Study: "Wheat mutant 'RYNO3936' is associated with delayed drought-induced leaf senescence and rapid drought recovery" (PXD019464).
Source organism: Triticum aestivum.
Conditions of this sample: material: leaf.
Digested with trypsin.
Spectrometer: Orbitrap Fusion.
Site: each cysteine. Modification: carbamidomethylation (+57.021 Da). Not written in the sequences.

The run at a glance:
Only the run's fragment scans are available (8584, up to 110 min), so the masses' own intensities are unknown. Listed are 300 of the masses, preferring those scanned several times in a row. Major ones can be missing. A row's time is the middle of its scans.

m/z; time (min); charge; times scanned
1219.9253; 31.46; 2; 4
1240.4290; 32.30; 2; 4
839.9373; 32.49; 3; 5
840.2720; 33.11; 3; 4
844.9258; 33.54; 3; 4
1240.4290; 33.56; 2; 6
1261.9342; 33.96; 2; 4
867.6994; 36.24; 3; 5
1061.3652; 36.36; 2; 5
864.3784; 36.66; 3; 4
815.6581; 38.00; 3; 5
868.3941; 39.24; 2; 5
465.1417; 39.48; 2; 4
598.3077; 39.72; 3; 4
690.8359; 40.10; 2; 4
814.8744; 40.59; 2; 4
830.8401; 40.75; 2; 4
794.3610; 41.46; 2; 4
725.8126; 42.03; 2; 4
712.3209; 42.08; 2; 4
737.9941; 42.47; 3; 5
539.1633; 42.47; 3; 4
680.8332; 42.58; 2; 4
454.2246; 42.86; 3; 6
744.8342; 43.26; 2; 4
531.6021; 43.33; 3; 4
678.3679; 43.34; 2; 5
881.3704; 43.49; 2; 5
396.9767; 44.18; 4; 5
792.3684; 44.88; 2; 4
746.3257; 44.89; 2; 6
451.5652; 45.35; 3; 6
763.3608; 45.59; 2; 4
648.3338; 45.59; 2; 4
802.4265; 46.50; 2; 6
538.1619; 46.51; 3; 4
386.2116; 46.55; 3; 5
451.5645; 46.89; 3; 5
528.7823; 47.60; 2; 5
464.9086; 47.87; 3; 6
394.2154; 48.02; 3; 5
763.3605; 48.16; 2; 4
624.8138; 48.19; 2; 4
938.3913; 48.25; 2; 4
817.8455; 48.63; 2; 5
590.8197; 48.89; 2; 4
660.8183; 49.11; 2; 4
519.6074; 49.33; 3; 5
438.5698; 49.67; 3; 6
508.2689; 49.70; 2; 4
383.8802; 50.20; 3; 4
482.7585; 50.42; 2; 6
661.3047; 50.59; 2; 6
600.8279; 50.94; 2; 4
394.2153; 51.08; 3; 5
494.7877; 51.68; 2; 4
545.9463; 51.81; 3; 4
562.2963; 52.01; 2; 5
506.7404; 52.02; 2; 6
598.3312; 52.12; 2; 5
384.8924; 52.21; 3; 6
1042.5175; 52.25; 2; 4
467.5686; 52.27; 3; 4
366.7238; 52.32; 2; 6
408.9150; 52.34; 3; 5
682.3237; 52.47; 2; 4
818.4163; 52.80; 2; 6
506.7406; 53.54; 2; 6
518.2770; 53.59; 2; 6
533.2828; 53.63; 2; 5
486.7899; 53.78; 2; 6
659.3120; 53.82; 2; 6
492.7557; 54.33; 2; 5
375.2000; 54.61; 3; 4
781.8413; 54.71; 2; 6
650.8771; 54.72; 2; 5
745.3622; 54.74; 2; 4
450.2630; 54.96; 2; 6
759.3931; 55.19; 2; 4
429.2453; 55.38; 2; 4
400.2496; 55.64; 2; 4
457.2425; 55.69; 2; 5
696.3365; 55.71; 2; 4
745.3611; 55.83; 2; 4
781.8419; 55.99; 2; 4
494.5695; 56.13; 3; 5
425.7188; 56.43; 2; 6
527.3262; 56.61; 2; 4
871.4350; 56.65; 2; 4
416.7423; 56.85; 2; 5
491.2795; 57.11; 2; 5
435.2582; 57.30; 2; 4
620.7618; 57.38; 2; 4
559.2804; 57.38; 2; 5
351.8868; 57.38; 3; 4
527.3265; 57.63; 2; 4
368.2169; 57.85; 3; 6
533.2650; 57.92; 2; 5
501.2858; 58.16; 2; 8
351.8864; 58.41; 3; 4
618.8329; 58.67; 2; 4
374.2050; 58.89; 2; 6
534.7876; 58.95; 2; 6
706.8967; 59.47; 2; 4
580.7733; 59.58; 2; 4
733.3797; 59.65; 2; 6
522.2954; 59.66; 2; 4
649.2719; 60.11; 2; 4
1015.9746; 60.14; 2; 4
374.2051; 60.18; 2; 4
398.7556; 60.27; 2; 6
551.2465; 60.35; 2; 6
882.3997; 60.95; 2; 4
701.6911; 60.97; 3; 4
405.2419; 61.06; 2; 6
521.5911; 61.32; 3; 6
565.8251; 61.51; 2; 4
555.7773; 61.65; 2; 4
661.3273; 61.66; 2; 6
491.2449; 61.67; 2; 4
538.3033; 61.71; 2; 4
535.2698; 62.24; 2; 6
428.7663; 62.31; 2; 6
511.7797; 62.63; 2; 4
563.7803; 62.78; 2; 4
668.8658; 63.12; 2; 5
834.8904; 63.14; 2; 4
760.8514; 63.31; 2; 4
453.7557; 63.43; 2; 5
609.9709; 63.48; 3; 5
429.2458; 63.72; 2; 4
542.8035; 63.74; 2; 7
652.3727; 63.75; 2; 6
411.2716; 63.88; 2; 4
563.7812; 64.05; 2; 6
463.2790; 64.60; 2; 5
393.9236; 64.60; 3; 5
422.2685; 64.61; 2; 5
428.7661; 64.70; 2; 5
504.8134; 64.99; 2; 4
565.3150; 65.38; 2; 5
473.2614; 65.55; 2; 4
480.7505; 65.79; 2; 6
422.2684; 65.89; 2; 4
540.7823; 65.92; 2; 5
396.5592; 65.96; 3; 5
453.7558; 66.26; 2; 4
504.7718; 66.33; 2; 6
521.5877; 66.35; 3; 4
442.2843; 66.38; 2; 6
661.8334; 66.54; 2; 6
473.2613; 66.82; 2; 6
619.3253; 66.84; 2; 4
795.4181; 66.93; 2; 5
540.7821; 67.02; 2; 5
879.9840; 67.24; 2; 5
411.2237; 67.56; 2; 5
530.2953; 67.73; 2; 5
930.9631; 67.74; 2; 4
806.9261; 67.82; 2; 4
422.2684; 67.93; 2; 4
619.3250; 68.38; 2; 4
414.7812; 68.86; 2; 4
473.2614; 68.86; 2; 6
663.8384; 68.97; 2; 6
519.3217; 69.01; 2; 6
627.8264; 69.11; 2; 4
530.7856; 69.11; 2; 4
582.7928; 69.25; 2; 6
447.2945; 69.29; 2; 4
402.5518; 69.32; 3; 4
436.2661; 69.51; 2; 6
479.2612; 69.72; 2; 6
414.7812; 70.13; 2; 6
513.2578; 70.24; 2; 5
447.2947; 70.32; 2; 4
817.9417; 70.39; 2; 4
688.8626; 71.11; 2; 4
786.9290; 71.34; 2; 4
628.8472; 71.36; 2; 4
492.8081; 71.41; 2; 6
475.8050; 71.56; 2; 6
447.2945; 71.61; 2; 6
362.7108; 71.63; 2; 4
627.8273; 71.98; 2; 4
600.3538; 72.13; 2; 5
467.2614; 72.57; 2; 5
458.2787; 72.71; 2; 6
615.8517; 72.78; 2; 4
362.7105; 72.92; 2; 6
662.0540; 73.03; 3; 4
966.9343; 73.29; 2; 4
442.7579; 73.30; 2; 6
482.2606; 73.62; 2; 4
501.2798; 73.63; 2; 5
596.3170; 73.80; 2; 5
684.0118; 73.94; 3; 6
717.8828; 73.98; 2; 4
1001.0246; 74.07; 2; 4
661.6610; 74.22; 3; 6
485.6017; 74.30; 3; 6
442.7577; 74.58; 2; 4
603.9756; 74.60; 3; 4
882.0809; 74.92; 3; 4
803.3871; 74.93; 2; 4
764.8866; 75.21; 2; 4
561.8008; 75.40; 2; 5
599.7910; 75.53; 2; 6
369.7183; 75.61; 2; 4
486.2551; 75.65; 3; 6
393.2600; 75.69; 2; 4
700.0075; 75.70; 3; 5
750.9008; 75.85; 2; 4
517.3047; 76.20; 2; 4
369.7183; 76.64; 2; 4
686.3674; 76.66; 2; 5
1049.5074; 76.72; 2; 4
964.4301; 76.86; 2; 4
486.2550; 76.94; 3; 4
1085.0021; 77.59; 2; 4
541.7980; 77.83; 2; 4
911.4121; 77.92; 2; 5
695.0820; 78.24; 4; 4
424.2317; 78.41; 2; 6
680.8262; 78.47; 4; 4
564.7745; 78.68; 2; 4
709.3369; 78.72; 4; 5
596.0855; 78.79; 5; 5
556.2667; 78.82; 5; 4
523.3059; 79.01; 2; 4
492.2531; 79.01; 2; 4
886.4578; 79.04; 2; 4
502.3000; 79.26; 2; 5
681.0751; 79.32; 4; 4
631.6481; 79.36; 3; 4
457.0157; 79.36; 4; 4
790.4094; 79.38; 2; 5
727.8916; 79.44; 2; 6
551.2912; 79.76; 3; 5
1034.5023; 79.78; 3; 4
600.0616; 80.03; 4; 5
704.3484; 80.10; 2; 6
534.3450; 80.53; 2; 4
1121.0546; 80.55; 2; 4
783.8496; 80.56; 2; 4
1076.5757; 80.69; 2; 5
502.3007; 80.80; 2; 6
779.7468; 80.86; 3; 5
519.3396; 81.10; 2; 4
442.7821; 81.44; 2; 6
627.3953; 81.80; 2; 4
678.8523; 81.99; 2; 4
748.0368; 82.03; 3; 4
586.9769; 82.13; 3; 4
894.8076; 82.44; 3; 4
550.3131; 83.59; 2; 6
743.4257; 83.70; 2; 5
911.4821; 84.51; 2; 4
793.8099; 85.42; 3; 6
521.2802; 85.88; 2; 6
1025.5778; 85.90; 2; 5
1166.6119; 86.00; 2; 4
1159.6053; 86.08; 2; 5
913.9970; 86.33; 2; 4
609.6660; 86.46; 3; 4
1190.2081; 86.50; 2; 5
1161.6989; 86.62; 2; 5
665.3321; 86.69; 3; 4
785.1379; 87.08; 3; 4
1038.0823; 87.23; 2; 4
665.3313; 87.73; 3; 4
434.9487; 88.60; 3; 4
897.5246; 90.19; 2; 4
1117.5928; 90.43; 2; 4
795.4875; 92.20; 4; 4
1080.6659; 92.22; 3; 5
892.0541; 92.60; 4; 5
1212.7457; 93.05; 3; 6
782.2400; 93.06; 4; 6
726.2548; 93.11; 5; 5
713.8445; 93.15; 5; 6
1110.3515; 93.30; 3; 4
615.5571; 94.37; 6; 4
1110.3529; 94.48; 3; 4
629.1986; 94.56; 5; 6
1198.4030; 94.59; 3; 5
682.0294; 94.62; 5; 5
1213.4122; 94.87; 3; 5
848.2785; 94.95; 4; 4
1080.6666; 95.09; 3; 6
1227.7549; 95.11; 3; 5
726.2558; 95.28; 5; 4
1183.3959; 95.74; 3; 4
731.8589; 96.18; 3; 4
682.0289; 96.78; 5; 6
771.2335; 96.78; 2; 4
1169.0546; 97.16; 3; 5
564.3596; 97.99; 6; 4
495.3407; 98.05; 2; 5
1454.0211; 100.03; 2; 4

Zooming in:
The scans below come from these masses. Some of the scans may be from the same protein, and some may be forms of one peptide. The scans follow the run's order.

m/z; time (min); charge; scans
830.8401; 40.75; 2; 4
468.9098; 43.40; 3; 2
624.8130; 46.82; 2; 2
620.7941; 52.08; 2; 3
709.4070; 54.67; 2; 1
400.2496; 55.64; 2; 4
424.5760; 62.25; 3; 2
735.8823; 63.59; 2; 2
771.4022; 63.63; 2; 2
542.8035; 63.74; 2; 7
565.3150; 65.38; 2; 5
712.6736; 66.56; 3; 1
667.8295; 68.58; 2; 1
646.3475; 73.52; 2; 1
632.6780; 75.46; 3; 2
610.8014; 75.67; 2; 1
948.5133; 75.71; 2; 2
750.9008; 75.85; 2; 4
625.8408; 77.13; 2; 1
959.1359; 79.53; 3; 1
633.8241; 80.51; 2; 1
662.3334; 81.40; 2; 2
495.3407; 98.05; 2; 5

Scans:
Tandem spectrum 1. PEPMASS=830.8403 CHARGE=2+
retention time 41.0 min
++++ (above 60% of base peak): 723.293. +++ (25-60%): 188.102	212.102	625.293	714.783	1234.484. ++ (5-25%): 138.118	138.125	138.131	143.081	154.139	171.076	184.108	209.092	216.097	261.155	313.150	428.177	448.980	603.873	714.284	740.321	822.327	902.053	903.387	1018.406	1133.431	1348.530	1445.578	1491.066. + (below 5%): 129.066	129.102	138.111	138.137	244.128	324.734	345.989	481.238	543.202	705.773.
Possible peptides:
* NTPNTDDYDGSGYNK - high
Protein: Uncharacterized protein (CAMPLR22A2D_LOCUS3009, A0A7H4LIF9)
Interpreted peaks: y1-H2O+ 129.102, PN-CO internal 184.108, a2+ 188.102, PN internal 212.102, b2+ 216.097, y2-NH3+ 244.128, y2+ 261.155, b3+ 313.150, PNTD internal 428.177, y4+ 481.238, PNTDD internal 543.202, y6+ 625.293, y13-H2O++ 714.284, y13-NH3++ 714.783, y13++ 723.293, y7+ 740.321, precursor-NH3++ 822.327, y8+ 903.387, y9+ 1018.406, y10+ 1133.431, y11+ 1234.484, y12+ 1348.530, y13+ 1445.578

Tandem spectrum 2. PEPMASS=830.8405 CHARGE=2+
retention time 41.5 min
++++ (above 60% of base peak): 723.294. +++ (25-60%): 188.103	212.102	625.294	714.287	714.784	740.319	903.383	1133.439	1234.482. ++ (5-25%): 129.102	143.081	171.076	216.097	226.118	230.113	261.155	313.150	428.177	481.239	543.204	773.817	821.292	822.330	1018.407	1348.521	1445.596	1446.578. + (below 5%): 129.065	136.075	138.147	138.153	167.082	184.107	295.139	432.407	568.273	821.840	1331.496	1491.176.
Same precursor as scan 1. Shared peaks include that scan's y6+, y7+, y8+, y9+, y10+, y11+, y12+ and y13++.
Possible peptides:
* NTPNTDDYDGSGYNK - high
Protein: Uncharacterized protein (CAMPLR22A2D_LOCUS3009, A0A7H4LIF9)
Interpreted peaks: y1-H2O+ 129.102, imm(Y) 136.075, PN-CO internal 184.107, a2+ 188.103, PN internal 212.102, b2+ 216.097, y2+ 261.155, b3-H2O+ 295.139, b3+ 313.150, PNTD internal 428.177, y4+ 481.239, PNTDD internal 543.204, y5+ 568.273, y6+ 625.294, y13-H2O++ 714.287, y13-NH3++ 714.784, y13++ 723.294, y7+ 740.319, y14++ 773.817, precursor-H2O++ 821.840, precursor-NH3++ 822.330, y8+ 903.383, y9+ 1018.407, y10+ 1133.439, y11+ 1234.482, y12-NH3+ 1331.496, y12+ 1348.521

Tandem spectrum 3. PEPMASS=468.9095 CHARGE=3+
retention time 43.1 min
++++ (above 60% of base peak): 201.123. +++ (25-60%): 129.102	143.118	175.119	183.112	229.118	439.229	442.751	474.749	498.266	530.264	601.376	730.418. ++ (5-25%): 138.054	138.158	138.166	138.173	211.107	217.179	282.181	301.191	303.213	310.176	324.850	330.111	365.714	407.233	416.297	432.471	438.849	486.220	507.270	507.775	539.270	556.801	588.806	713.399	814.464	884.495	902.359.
Possible peptides:
* EVVEAM[Oxidation]EGQLKR - high
Protein: Mitochondrial ATP synthase (LOC123132042, A0A3B6NLE4)
Interpreted peaks: y1+ 175.119, a2+ 201.123, b2-H2O+ 211.107, b2+ 229.118, y5++ 301.191, y2+ 303.213, b3-H2O+ 310.176, y6++ 365.714, y7-CH4SO++ 407.233, y3+ 416.297, y7++ 439.229, y8-CH4SO++ 442.751, y8++ 474.749, y9-CH4SO++ 507.270, y9-H2O++ 530.264, y9++ 539.270, y10-CH4SO++ 556.801, y10++ 588.806, y5+ 601.376, y6-NH3+ 713.399, y6+ 730.418, y8-CH4SO+ 884.495

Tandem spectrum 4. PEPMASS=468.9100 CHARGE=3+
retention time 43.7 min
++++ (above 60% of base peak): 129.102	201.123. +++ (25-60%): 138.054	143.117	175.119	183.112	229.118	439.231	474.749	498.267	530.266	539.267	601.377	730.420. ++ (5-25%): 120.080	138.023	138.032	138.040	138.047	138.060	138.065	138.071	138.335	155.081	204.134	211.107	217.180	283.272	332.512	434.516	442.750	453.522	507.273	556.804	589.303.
The same precursor as scan 3. Shared peaks include that scan's b2+, y1+, y5+, y6+, y7++, y8++ and y9++.
Possible peptides:
* EVVEAM[Oxidation]EGQLKR - high
Protein: Mitochondrial ATP synthase (LOC123132042, A0A3B6NLE4)
Interpreted peaks: y1+ 175.119, a2+ 201.123, b2-H2O+ 211.107, b2+ 229.118, y7++ 439.231, y8-CH4SO++ 442.750, y8++ 474.749, y9-CH4SO++ 507.273, y9-H2O++ 530.266, y9++ 539.267, y5+ 601.377, y6+ 730.420

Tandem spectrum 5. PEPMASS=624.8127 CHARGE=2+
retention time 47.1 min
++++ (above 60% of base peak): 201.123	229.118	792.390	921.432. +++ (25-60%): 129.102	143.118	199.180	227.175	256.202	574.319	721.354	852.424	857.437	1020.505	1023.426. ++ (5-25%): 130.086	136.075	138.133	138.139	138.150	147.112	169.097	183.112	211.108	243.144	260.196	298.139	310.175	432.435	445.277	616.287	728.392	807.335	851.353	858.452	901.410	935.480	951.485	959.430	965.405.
Against scan 3, this peptide measures about 156.10 Da lighter. The peaks in common include that scan's b2+. Shifted by that mass: scan 3's y2+ to 147.112 (y1+ here), y3+ to 260.196 (y2+ here), y5+ to 445.277 (y4+ here), y6+ to 574.319 (y5+ here).
Possible peptides:
* EVVEAM[Oxidation]EGQLK - high
Protein: Mitochondrial ATP synthase (LOC123132042, A0A3B6NLE4)
Interpreted peaks: y1-H2O+ 129.102, y1-NH3+ 130.086, y1+ 147.112, a2+ 201.123, b2-H2O+ 211.108, b2+ 229.118, y2+ 260.196, b3-H2O+ 310.175, y4+ 445.277, y5+ 574.319, y6+ 721.354, y7-CH4SO+ 728.392, y7+ 792.390, y8-CH4SO+ 857.437, y8+ 921.432, y9+ 1020.505

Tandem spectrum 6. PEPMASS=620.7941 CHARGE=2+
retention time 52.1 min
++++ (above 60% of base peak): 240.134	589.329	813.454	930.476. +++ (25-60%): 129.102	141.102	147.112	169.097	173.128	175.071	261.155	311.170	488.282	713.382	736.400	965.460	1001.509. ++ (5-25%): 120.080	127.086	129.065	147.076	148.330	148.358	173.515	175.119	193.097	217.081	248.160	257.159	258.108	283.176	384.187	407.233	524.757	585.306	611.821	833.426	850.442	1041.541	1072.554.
Possible peptides:
* SSTDNFTGGLNK - high
Protein: Uncharacterized protein (CAMPLR22A2D_LOCUS3009, A0A7H4LIF9)
Interpreted peaks: imm(F) 120.080, y1-H2O+ 129.102, a2+ 147.076, y1+ 147.112, b2+ 175.071, b3-H2O+ 258.108, y2+ 261.155, y5+ 488.282, y10-H2O++ 524.757, y6+ 589.329, y7+ 736.400, y8+ 850.442, y9+ 965.460

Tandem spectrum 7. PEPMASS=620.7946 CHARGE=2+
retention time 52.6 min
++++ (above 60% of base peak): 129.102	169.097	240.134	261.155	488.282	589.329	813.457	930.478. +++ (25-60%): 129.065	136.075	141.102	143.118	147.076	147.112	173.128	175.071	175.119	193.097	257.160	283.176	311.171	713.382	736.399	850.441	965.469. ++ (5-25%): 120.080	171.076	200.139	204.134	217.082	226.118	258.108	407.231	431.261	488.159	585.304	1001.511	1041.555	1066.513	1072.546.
The same precursor as scan 6. Shared peaks include that scan's b2+, y1+, y2+, y5+, y6+, y7+, y8+ and y9+.
Possible peptides:
* SSTDNFTGGLNK - high
Protein: Uncharacterized protein (CAMPLR22A2D_LOCUS3009, A0A7H4LIF9)
Interpreted peaks: imm(F) 120.080, y1-H2O+ 129.102, a2+ 147.076, y1+ 147.112, b2+ 175.071, b3-H2O+ 258.108, y2+ 261.155, y4+ 431.261, b5-NH3+ 488.159, y5+ 488.282, y6+ 589.329, y7+ 736.399, y8+ 850.441, y9+ 965.469, y10+ 1066.513

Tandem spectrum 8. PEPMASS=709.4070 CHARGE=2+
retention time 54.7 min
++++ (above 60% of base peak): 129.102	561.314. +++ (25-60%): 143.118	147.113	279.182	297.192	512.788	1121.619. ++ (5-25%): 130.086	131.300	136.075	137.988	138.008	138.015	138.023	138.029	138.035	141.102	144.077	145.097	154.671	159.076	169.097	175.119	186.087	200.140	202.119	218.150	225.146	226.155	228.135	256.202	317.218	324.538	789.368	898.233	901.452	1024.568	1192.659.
Possible peptides:
* KPAPPPSPDTIVAK - fairly high
Protein: RRM domain-containing protein (LOC123190359, A0A3B6B4X9)
Interpreted peaks: y1-H2O+ 129.102, y1-NH3+ 130.086, PA-CO internal 141.102, y1+ 147.113, PA internal 169.097, y2-H2O+ 200.140, y2+ 218.150, b2+ 226.155, b3-H2O+ 279.182, b3+ 297.192, y3+ 317.218, y10++ 512.788, y11++ 561.314, y10+ 1024.568, y11+ 1121.619, y12+ 1192.659

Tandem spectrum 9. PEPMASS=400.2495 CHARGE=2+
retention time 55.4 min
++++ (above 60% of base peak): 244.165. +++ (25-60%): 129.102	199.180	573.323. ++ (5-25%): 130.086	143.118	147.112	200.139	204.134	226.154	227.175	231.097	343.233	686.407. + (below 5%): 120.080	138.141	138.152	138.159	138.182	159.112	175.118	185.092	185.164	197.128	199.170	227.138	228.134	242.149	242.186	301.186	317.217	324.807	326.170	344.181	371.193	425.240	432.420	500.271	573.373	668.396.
Possible peptides:
* LLTEVPK - high
Protein: 40S ribosomal protein S25 (LOC123090517, W5EP45)
Interpreted peaks: y1-H2O+ 129.102, y1-NH3+ 130.086, y1+ 147.112, VP internal 197.128, a2+ 199.180, y2-H2O+ 226.154, y2-NH3+ 227.138, b2+ 227.175, TE internal 231.097, y2+ 244.165, EVP internal 326.170, y3+ 343.233, LTE internal 344.181, y5+ 573.323, y6-H2O+ 668.396, y6+ 686.407

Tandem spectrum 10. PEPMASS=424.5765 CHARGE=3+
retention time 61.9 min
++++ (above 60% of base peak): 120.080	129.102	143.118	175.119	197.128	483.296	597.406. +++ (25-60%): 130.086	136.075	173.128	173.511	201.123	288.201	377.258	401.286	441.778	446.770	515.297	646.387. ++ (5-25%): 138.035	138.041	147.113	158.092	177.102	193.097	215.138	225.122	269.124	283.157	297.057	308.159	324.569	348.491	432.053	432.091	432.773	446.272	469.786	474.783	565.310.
Possible peptides:
* ELM[Oxidation]ERPVILR - high
Protein: RRM domain-containing protein (LOC123190359, A0A3B6B4X9)
Interpreted peaks: y1-NH3+ 158.092, y1+ 175.119, a2+ 215.138, b2-H2O+ 225.122, y2+ 288.201, y6++ 377.258, y3+ 401.286, y7-H2O++ 432.773, y7++ 441.778, y8-CH4SO++ 483.296, y8++ 515.297, y5+ 597.406

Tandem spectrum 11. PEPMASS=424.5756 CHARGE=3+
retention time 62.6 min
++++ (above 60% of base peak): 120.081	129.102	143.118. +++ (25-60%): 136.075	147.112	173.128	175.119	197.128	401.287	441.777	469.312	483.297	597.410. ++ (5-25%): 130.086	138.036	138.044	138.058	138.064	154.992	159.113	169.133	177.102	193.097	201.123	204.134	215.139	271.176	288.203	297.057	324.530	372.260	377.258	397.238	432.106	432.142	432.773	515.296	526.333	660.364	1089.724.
Same precursor as scan 10. The peaks in common include that scan's y1+, y2+, y3+, y5+, y6++, y7++ and y8++.
Possible peptides:
* ELM[Oxidation]ERPVILR - high
Protein: RRM domain-containing protein (LOC123190359, A0A3B6B4X9)
Interpreted peaks: y1+ 175.119, a2+ 215.139, y2-NH3+ 271.176, y2+ 288.203, y6++ 377.258, y3+ 401.287, y7-H2O++ 432.773, y7++ 441.777, y8-CH4SO++ 483.297, y8++ 515.296, y5+ 597.410

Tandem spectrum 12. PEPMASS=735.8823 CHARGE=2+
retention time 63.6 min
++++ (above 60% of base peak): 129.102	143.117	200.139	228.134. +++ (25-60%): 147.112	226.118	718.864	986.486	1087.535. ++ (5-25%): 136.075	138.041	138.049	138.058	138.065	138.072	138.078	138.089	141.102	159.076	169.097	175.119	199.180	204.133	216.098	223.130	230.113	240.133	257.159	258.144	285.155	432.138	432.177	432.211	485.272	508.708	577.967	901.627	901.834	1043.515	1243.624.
Possible peptides:
* NIGVTPSNDGEVIR - medium
Protein: Ribosome-recycling factor, chloroplastic (CAMPLR22A2D_LOCUS1885, A0A9R1ERY6), if the peptide is right
Interpreted peaks: y1+ 175.119, a2+ 200.139, b2+ 228.134, GVT-H2O internal 240.133, a3+ 257.159, GVT internal 258.144, b3+ 285.155, b5+ 485.272, y9+ 986.486, y10+ 1087.535, y12+ 1243.624

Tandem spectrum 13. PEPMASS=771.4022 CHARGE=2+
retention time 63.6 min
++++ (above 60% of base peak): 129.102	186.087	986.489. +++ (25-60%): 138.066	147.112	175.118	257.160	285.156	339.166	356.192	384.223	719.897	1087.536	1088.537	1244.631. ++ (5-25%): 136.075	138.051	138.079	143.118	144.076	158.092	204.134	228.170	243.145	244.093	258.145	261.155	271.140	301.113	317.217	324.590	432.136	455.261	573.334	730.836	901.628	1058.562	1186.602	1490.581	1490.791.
Possible peptides:
* ANIGVTPSNDGEVIR - fairly high
Protein: Ribosome-recycling factor, chloroplastic (CAMPLR22A2D_LOCUS1885, A0A9R1ERY6)
Interpreted peaks: a2+ 158.092, y1+ 175.118, b2+ 186.087, GVT internal 258.145, NIG internal 285.156, b4-NH3+ 339.166, b4+ 356.192, NIGV internal 384.223, b5+ 455.261, y5+ 573.334, y9+ 986.489, y10+ 1087.536, y11+ 1186.602

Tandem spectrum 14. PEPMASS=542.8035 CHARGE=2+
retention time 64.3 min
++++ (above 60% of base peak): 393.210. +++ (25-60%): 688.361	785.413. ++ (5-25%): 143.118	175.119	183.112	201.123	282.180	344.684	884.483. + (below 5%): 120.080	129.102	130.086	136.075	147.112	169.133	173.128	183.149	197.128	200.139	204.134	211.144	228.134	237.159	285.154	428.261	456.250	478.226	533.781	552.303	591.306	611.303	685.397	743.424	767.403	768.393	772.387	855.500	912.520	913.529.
Possible peptides:
* VTVPPLTSDR - high
Protein: Ribosome-recycling factor, chloroplastic (CAMPLR22A2D_LOCUS1885, A0A9R1ERY6)
Interpreted peaks: VP-CO internal 169.133, a2+ 173.128, y1+ 175.119, b2-H2O+ 183.112, PL-CO internal 183.149, VP internal 197.128, b2+ 201.123, PL internal 211.144, b3-H2O+ 282.180, y6++ 344.684, y7++ 393.210, y4+ 478.226, y5+ 591.306, PPLTSD internal 611.303, y6+ 688.361, y7-H2O+ 767.403, y7-NH3+ 768.393, y7+ 785.413, y8+ 884.483

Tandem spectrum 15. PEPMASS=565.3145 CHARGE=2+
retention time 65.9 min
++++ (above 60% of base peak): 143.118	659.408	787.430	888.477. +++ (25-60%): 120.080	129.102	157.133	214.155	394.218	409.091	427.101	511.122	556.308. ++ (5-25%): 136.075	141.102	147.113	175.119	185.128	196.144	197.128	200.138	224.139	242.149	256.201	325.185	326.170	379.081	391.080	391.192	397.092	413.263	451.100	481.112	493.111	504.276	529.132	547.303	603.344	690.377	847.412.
Possible peptides:
* QITPSVLSER - high
Protein: 40S ribosomal protein S25 (LOC123090517, W5EP45)
Interpreted peaks: y1+ 175.119, a2+ 214.155, b2-H2O+ 224.139, b2+ 242.149, b3-H2O+ 325.185, b3-NH3+ 326.170, y3+ 391.192, y7++ 394.218, y4+ 504.276, precursor-H2O++ 556.308, y5+ 603.344, y6+ 690.377, y7+ 787.430, y8+ 888.477

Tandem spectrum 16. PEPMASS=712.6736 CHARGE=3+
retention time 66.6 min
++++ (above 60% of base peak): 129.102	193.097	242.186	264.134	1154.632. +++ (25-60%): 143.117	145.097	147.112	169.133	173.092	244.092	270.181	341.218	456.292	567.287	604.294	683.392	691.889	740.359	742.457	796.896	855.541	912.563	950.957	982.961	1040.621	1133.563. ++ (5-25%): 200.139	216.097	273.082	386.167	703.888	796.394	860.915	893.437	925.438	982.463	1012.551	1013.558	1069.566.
Possible peptides:
* ATNEEIEEEKM[Oxidation]IVEEQAK - fairly high
Protein: Ribosome-recycling factor, chloroplastic (CAMPLR22A2D_LOCUS1885, A0A9R1ERY6)
Interpreted peaks: y1-H2O+ 129.102, a2+ 145.097, y1+ 147.112, b2+ 173.092, y2-H2O+ 200.139, y5+ 604.294, y13++ 796.394, y13++ isotope 796.896, y14++ 860.915, y15-CH4SO++ 893.437, y15++ 925.438, y16++ 982.463, y16++ isotope 982.961

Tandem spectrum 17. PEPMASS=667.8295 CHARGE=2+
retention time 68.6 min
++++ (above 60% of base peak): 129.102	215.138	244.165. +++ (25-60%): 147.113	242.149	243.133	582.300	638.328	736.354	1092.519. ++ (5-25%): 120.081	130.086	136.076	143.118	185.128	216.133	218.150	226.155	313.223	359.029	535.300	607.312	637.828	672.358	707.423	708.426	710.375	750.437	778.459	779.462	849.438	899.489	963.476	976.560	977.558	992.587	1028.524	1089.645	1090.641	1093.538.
Possible peptides:
* IEENLEM[Oxidation]ELAK - high
Protein: Mitochondrial ATP synthase (LOC123132042, A0A3B6NLE4)
Interpreted peaks: y1-H2O+ 129.102, y1-NH3+ 130.086, y1+ 147.113, a2+ 215.138, y2+ 218.150, b2+ 243.133, y3-H2O+ 313.223, y5+ 607.312, y6-CH4SO+ 672.358, y6+ 736.354, y7+ 849.438, y8+ 963.476, y9-CH4SO+ 1028.524, y9+ 1092.519

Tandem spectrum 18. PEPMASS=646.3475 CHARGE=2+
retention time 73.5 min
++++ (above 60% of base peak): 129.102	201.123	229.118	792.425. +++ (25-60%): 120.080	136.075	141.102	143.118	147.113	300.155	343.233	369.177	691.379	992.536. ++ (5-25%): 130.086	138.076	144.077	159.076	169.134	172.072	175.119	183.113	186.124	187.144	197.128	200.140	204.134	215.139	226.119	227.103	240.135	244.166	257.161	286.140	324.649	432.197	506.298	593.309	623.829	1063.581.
Possible peptides:
* DLASITGQYPVK - high
Protein: Large ribosomal subunit protein uL5c (CFC21_059389, A0A9R1GQM5)
Interpreted peaks: y1-H2O+ 129.102, y1-NH3+ 130.086, imm(Y) 136.075, y1+ 147.113, AS internal 159.076, PV-CO internal 169.134, IT-CO internal 187.144, PV internal 197.128, a2+ 201.123, IT internal 215.139, b2+ 229.118, b3+ 300.155, y3+ 343.233, b4-H2O+ 369.177, y4+ 506.298, y6+ 691.379, y7+ 792.425, y9+ 992.536, y10+ 1063.581

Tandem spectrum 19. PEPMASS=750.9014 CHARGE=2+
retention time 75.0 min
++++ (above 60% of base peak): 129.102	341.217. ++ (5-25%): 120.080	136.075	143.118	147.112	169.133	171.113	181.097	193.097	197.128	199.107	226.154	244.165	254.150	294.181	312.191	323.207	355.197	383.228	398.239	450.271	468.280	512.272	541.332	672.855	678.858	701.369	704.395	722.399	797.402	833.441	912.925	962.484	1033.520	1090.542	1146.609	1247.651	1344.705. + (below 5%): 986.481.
Possible peptides: none found

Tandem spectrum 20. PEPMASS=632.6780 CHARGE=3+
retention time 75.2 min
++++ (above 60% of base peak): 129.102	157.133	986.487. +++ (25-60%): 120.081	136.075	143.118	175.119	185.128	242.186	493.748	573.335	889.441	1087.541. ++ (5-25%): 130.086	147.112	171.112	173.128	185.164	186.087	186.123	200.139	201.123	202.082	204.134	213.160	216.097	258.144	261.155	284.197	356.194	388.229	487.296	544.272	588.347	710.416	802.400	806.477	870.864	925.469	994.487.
Against scan 13, the neutral mass is about 354.22 Da heavier. Recurring here: that scan's y1+, y5+, y9+ and y10+. Shifted by that mass: that scan's b4+ to 710.416 (b8+ here).
Possible peptides:
* AIVAANIGVTPSNDGEVIR - high
Protein: Ribosome-recycling factor, chloroplastic (CAMPLR22A2D_LOCUS1885, A0A9R1ERY6)
Interpreted peaks: VA-CO internal 143.118, a2+ 157.133, VA internal 171.112, VT-CO internal 173.128, y1+ 175.119, b2+ 185.128, IV-CO internal 185.164, AN internal 186.087, VT internal 201.123, SN internal 202.082, IV internal 213.160, GVT internal 258.144, b3+ 284.197, VAAN internal 356.194, y9++ 493.748, y10++ 544.272, y5+ 573.335, b8+ 710.416, y7+ 802.400, y8+ 889.441, y9+ 986.487, y10+ 1087.541

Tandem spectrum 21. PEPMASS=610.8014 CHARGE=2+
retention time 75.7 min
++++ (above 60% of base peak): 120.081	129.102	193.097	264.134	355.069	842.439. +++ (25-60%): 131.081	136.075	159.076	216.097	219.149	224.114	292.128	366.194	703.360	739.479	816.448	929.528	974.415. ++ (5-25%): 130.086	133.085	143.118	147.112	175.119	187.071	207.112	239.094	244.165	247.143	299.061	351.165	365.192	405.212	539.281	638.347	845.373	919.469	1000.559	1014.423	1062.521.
Possible peptides:
* SAGYGFVSFGTK - high
Protein: RRM domain-containing protein (LOC123190359, A0A3B6B4X9)
Interpreted peaks: imm(F) 120.081, y1-H2O+ 129.102, y1-NH3+ 130.086, a2+ 131.081, imm(Y) 136.075, y1+ 147.112, b2+ 159.076, b3+ 216.097, AGY internal 292.128, y5+ 539.281, y6+ 638.347, y8+ 842.439, y10+ 1062.521

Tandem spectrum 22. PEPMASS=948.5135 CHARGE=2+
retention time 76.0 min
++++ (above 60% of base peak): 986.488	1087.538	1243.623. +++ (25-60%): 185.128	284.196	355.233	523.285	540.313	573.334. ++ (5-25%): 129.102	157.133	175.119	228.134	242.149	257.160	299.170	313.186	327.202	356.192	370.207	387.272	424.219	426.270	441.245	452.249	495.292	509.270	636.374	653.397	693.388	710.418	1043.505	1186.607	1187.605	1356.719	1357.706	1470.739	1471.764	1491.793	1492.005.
The same neutral mass as scan 20, in a different charge state. Recurring here: scan 20's b2+, b3+, b8+, y1+, y5+, y9+ and y10+.
Possible peptides:
* AIVAANIGVTPSNDGEVIR - high
Protein: Ribosome-recycling factor, chloroplastic (CAMPLR22A2D_LOCUS1885, A0A9R1ERY6)
Interpreted peaks: a2+ 157.133, y1+ 175.119, b2+ 185.128, NI internal 228.134, VAA internal 242.149, b3+ 284.196, ANI internal 299.170, b4+ 355.233, VAAN internal 356.192, AANI internal 370.207, y3+ 387.272, b5+ 426.270, b6-NH3+ 523.285, b6+ 540.313, y5+ 573.334, b7-NH3+ 636.374, b7+ 653.397, b8-NH3+ 693.388, b8+ 710.418, y9+ 986.488, y10+ 1087.538, y11+ 1186.607, y11+ isotope 1187.605, y12+ 1243.623, y13+ 1356.719, y14+ 1470.739

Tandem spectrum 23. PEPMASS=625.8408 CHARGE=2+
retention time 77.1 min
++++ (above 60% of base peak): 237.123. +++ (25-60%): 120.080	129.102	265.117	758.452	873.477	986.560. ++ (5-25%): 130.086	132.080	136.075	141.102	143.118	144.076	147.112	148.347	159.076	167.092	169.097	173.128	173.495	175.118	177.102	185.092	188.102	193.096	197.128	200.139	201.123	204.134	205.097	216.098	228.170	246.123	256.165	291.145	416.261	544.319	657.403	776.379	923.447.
Possible peptides:
* TYLDTLQQLR - high
Protein: Mitochondrial ATP synthase (LOC123132042, A0A3B6NLE4)
Interpreted peaks: imm(Y) 136.075, y1+ 175.118, a2+ 237.123, b2+ 265.117, y3+ 416.261, y4+ 544.319, y5+ 657.403, y6+ 758.452, y7+ 873.477, y8+ 986.560

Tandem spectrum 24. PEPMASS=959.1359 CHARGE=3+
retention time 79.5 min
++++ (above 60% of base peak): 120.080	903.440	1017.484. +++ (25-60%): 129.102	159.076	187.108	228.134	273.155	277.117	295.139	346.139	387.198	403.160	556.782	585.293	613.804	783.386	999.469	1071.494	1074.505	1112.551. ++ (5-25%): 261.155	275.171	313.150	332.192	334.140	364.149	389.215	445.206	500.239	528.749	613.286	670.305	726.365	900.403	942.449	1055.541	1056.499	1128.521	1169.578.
Possible peptides: unknown

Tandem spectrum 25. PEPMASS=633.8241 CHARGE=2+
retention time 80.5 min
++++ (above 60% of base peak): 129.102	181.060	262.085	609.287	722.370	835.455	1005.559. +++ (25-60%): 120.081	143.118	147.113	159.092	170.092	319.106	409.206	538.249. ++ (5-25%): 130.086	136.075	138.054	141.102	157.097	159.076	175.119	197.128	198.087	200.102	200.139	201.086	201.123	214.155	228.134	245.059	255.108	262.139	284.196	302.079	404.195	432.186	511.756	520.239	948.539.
Possible peptides:
* NM[Oxidation]GLLLAEFDK - high
Protein: Mitochondrial ATP synthase (LOC123132042, A0A3B6NLE4)
Interpreted peaks: imm(F) 120.081, y1-H2O+ 129.102, y1-NH3+ 130.086, y1+ 147.113, b2-CH4SO+ 198.087, AE internal 201.086, b2-NH3+ 245.059, b3-CH4SO+ 255.108, b2+ 262.085, y2+ 262.139, GLL internal 284.196, b3-NH3+ 302.079, b3+ 319.106, a4+ 404.195, y3+ 409.206, b4+ 432.186, y4-H2O+ 520.239, y4+ 538.249, y5+ 609.287, y6+ 722.370, y7+ 835.455, y8+ 948.539, y9+ 1005.559

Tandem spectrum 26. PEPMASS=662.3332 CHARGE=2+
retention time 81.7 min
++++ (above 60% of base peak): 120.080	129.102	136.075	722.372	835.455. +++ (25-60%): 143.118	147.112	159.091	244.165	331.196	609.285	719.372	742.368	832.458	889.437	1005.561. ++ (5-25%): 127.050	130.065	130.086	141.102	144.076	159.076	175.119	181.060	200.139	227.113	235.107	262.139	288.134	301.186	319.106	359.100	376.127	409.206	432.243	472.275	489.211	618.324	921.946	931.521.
Possible peptides:
* NM[Oxidation]NLLLAEFDK - high
Protein: a variant or close relative of Mitochondrial ATP synthase (LOC123132042, A0A3B6NLE4)
Interpreted peaks: imm(F) 120.080, y1-H2O+ 129.102, y1-NH3+ 130.086, y1+ 147.112, y2+ 262.139, b3-NH3+ 359.100, b3+ 376.127, y3+ 409.206, b4+ 489.211, y5+ 609.285, y6+ 722.372, y7+ 835.455

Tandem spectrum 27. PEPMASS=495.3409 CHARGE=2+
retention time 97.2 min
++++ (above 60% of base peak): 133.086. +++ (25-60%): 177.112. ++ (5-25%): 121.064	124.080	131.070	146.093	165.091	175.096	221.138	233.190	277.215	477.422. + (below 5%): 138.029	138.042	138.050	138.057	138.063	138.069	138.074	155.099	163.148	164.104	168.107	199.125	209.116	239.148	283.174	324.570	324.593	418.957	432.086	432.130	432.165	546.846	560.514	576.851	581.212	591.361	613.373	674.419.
Possible peptides: no confident match

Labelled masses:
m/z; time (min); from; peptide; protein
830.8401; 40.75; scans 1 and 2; NTPNTDDYDGSGYNK; Uncharacterized protein (A0A7H4LIF9)
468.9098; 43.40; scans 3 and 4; EVVEAM[Oxidation]EGQLKR; Mitochondrial ATP synthase (A0A3B6NLE4)
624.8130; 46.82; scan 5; EVVEAM[Oxidation]EGQLK; Mitochondrial ATP synthase (A0A3B6NLE4)
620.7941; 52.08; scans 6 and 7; SSTDNFTGGLNK; Uncharacterized protein (A0A7H4LIF9)
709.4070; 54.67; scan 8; KPAPPPSPDTIVAK; RRM domain-containing protein (A0A3B6B4X9)
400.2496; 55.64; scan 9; LLTEVPK; 40S ribosomal protein S25 (W5EP45)
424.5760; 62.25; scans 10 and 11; ELM[Oxidation]ERPVILR; RRM domain-containing protein (A0A3B6B4X9)
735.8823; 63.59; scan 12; NIGVTPSNDGEVIR (uncertain); Ribosome-recycling factor, chloroplastic (A0A9R1ERY6), if the peptide is right
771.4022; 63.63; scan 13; ANIGVTPSNDGEVIR; Ribosome-recycling factor, chloroplastic (A0A9R1ERY6)
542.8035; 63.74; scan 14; VTVPPLTSDR; Ribosome-recycling factor, chloroplastic (A0A9R1ERY6)
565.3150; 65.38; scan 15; QITPSVLSER; 40S ribosomal protein S25 (W5EP45)
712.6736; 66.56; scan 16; ATNEEIEEEKM[Oxidation]IVEEQAK; Ribosome-recycling factor, chloroplastic (A0A9R1ERY6)
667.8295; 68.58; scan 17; IEENLEM[Oxidation]ELAK; Mitochondrial ATP synthase (A0A3B6NLE4)
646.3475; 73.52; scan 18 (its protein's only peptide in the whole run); DLASITGQYPVK; Large ribosomal subunit protein uL5c (A0A9R1GQM5) (rests on one peptide)
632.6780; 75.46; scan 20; AIVAANIGVTPSNDGEVIR; Ribosome-recycling factor, chloroplastic (A0A9R1ERY6)
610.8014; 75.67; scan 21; SAGYGFVSFGTK; RRM domain-containing protein (A0A3B6B4X9)
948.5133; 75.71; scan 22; AIVAANIGVTPSNDGEVIR; Ribosome-recycling factor, chloroplastic (A0A9R1ERY6)
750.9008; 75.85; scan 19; no label; -
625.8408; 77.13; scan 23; TYLDTLQQLR; Mitochondrial ATP synthase (A0A3B6NLE4)
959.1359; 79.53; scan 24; no label; -
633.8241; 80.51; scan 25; NM[Oxidation]GLLLAEFDK; Mitochondrial ATP synthase (A0A3B6NLE4)
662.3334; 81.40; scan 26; NM[Oxidation]NLLLAEFDK; a variant or close relative of Mitochondrial ATP synthase (A0A3B6NLE4)
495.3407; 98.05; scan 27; no label; -

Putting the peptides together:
- Scans 1, 2, 6 and 7: 2 peptides of Uncharacterized protein (CAMPLR22A2D_LOCUS3009, A0A7H4LIF9). These scans cover residues 79-90 and 179-193 of its 232 residues.
- Scans 3, 4, 5, 17, 23, 25 and 26: 6 peptides of Mitochondrial ATP synthase (LOC123132042, A0A3B6NLE4) or of its close relatives.
- Scans 8, 10, 11 and 21: 3 peptides of RRM domain-containing protein (LOC123190359, A0A3B6B4X9). These scans cover residues 160-173, 211-222 and 236-245 of its 286 residues.
- Scans 9 and 15: 2 peptides of 40S ribosomal protein S25 (LOC123090517, W5EP45). These scans cover residues 51-57 and 60-69 of its 108 residues.
- Scans 13, 14, 16, 20 and 22: 4 peptides of Ribosome-recycling factor, chloroplastic (CAMPLR22A2D_LOCUS1885, A0A9R1ERY6). These scans cover residues 74-91 and 162-190 of its 266 residues. Scan 12 may belong here too.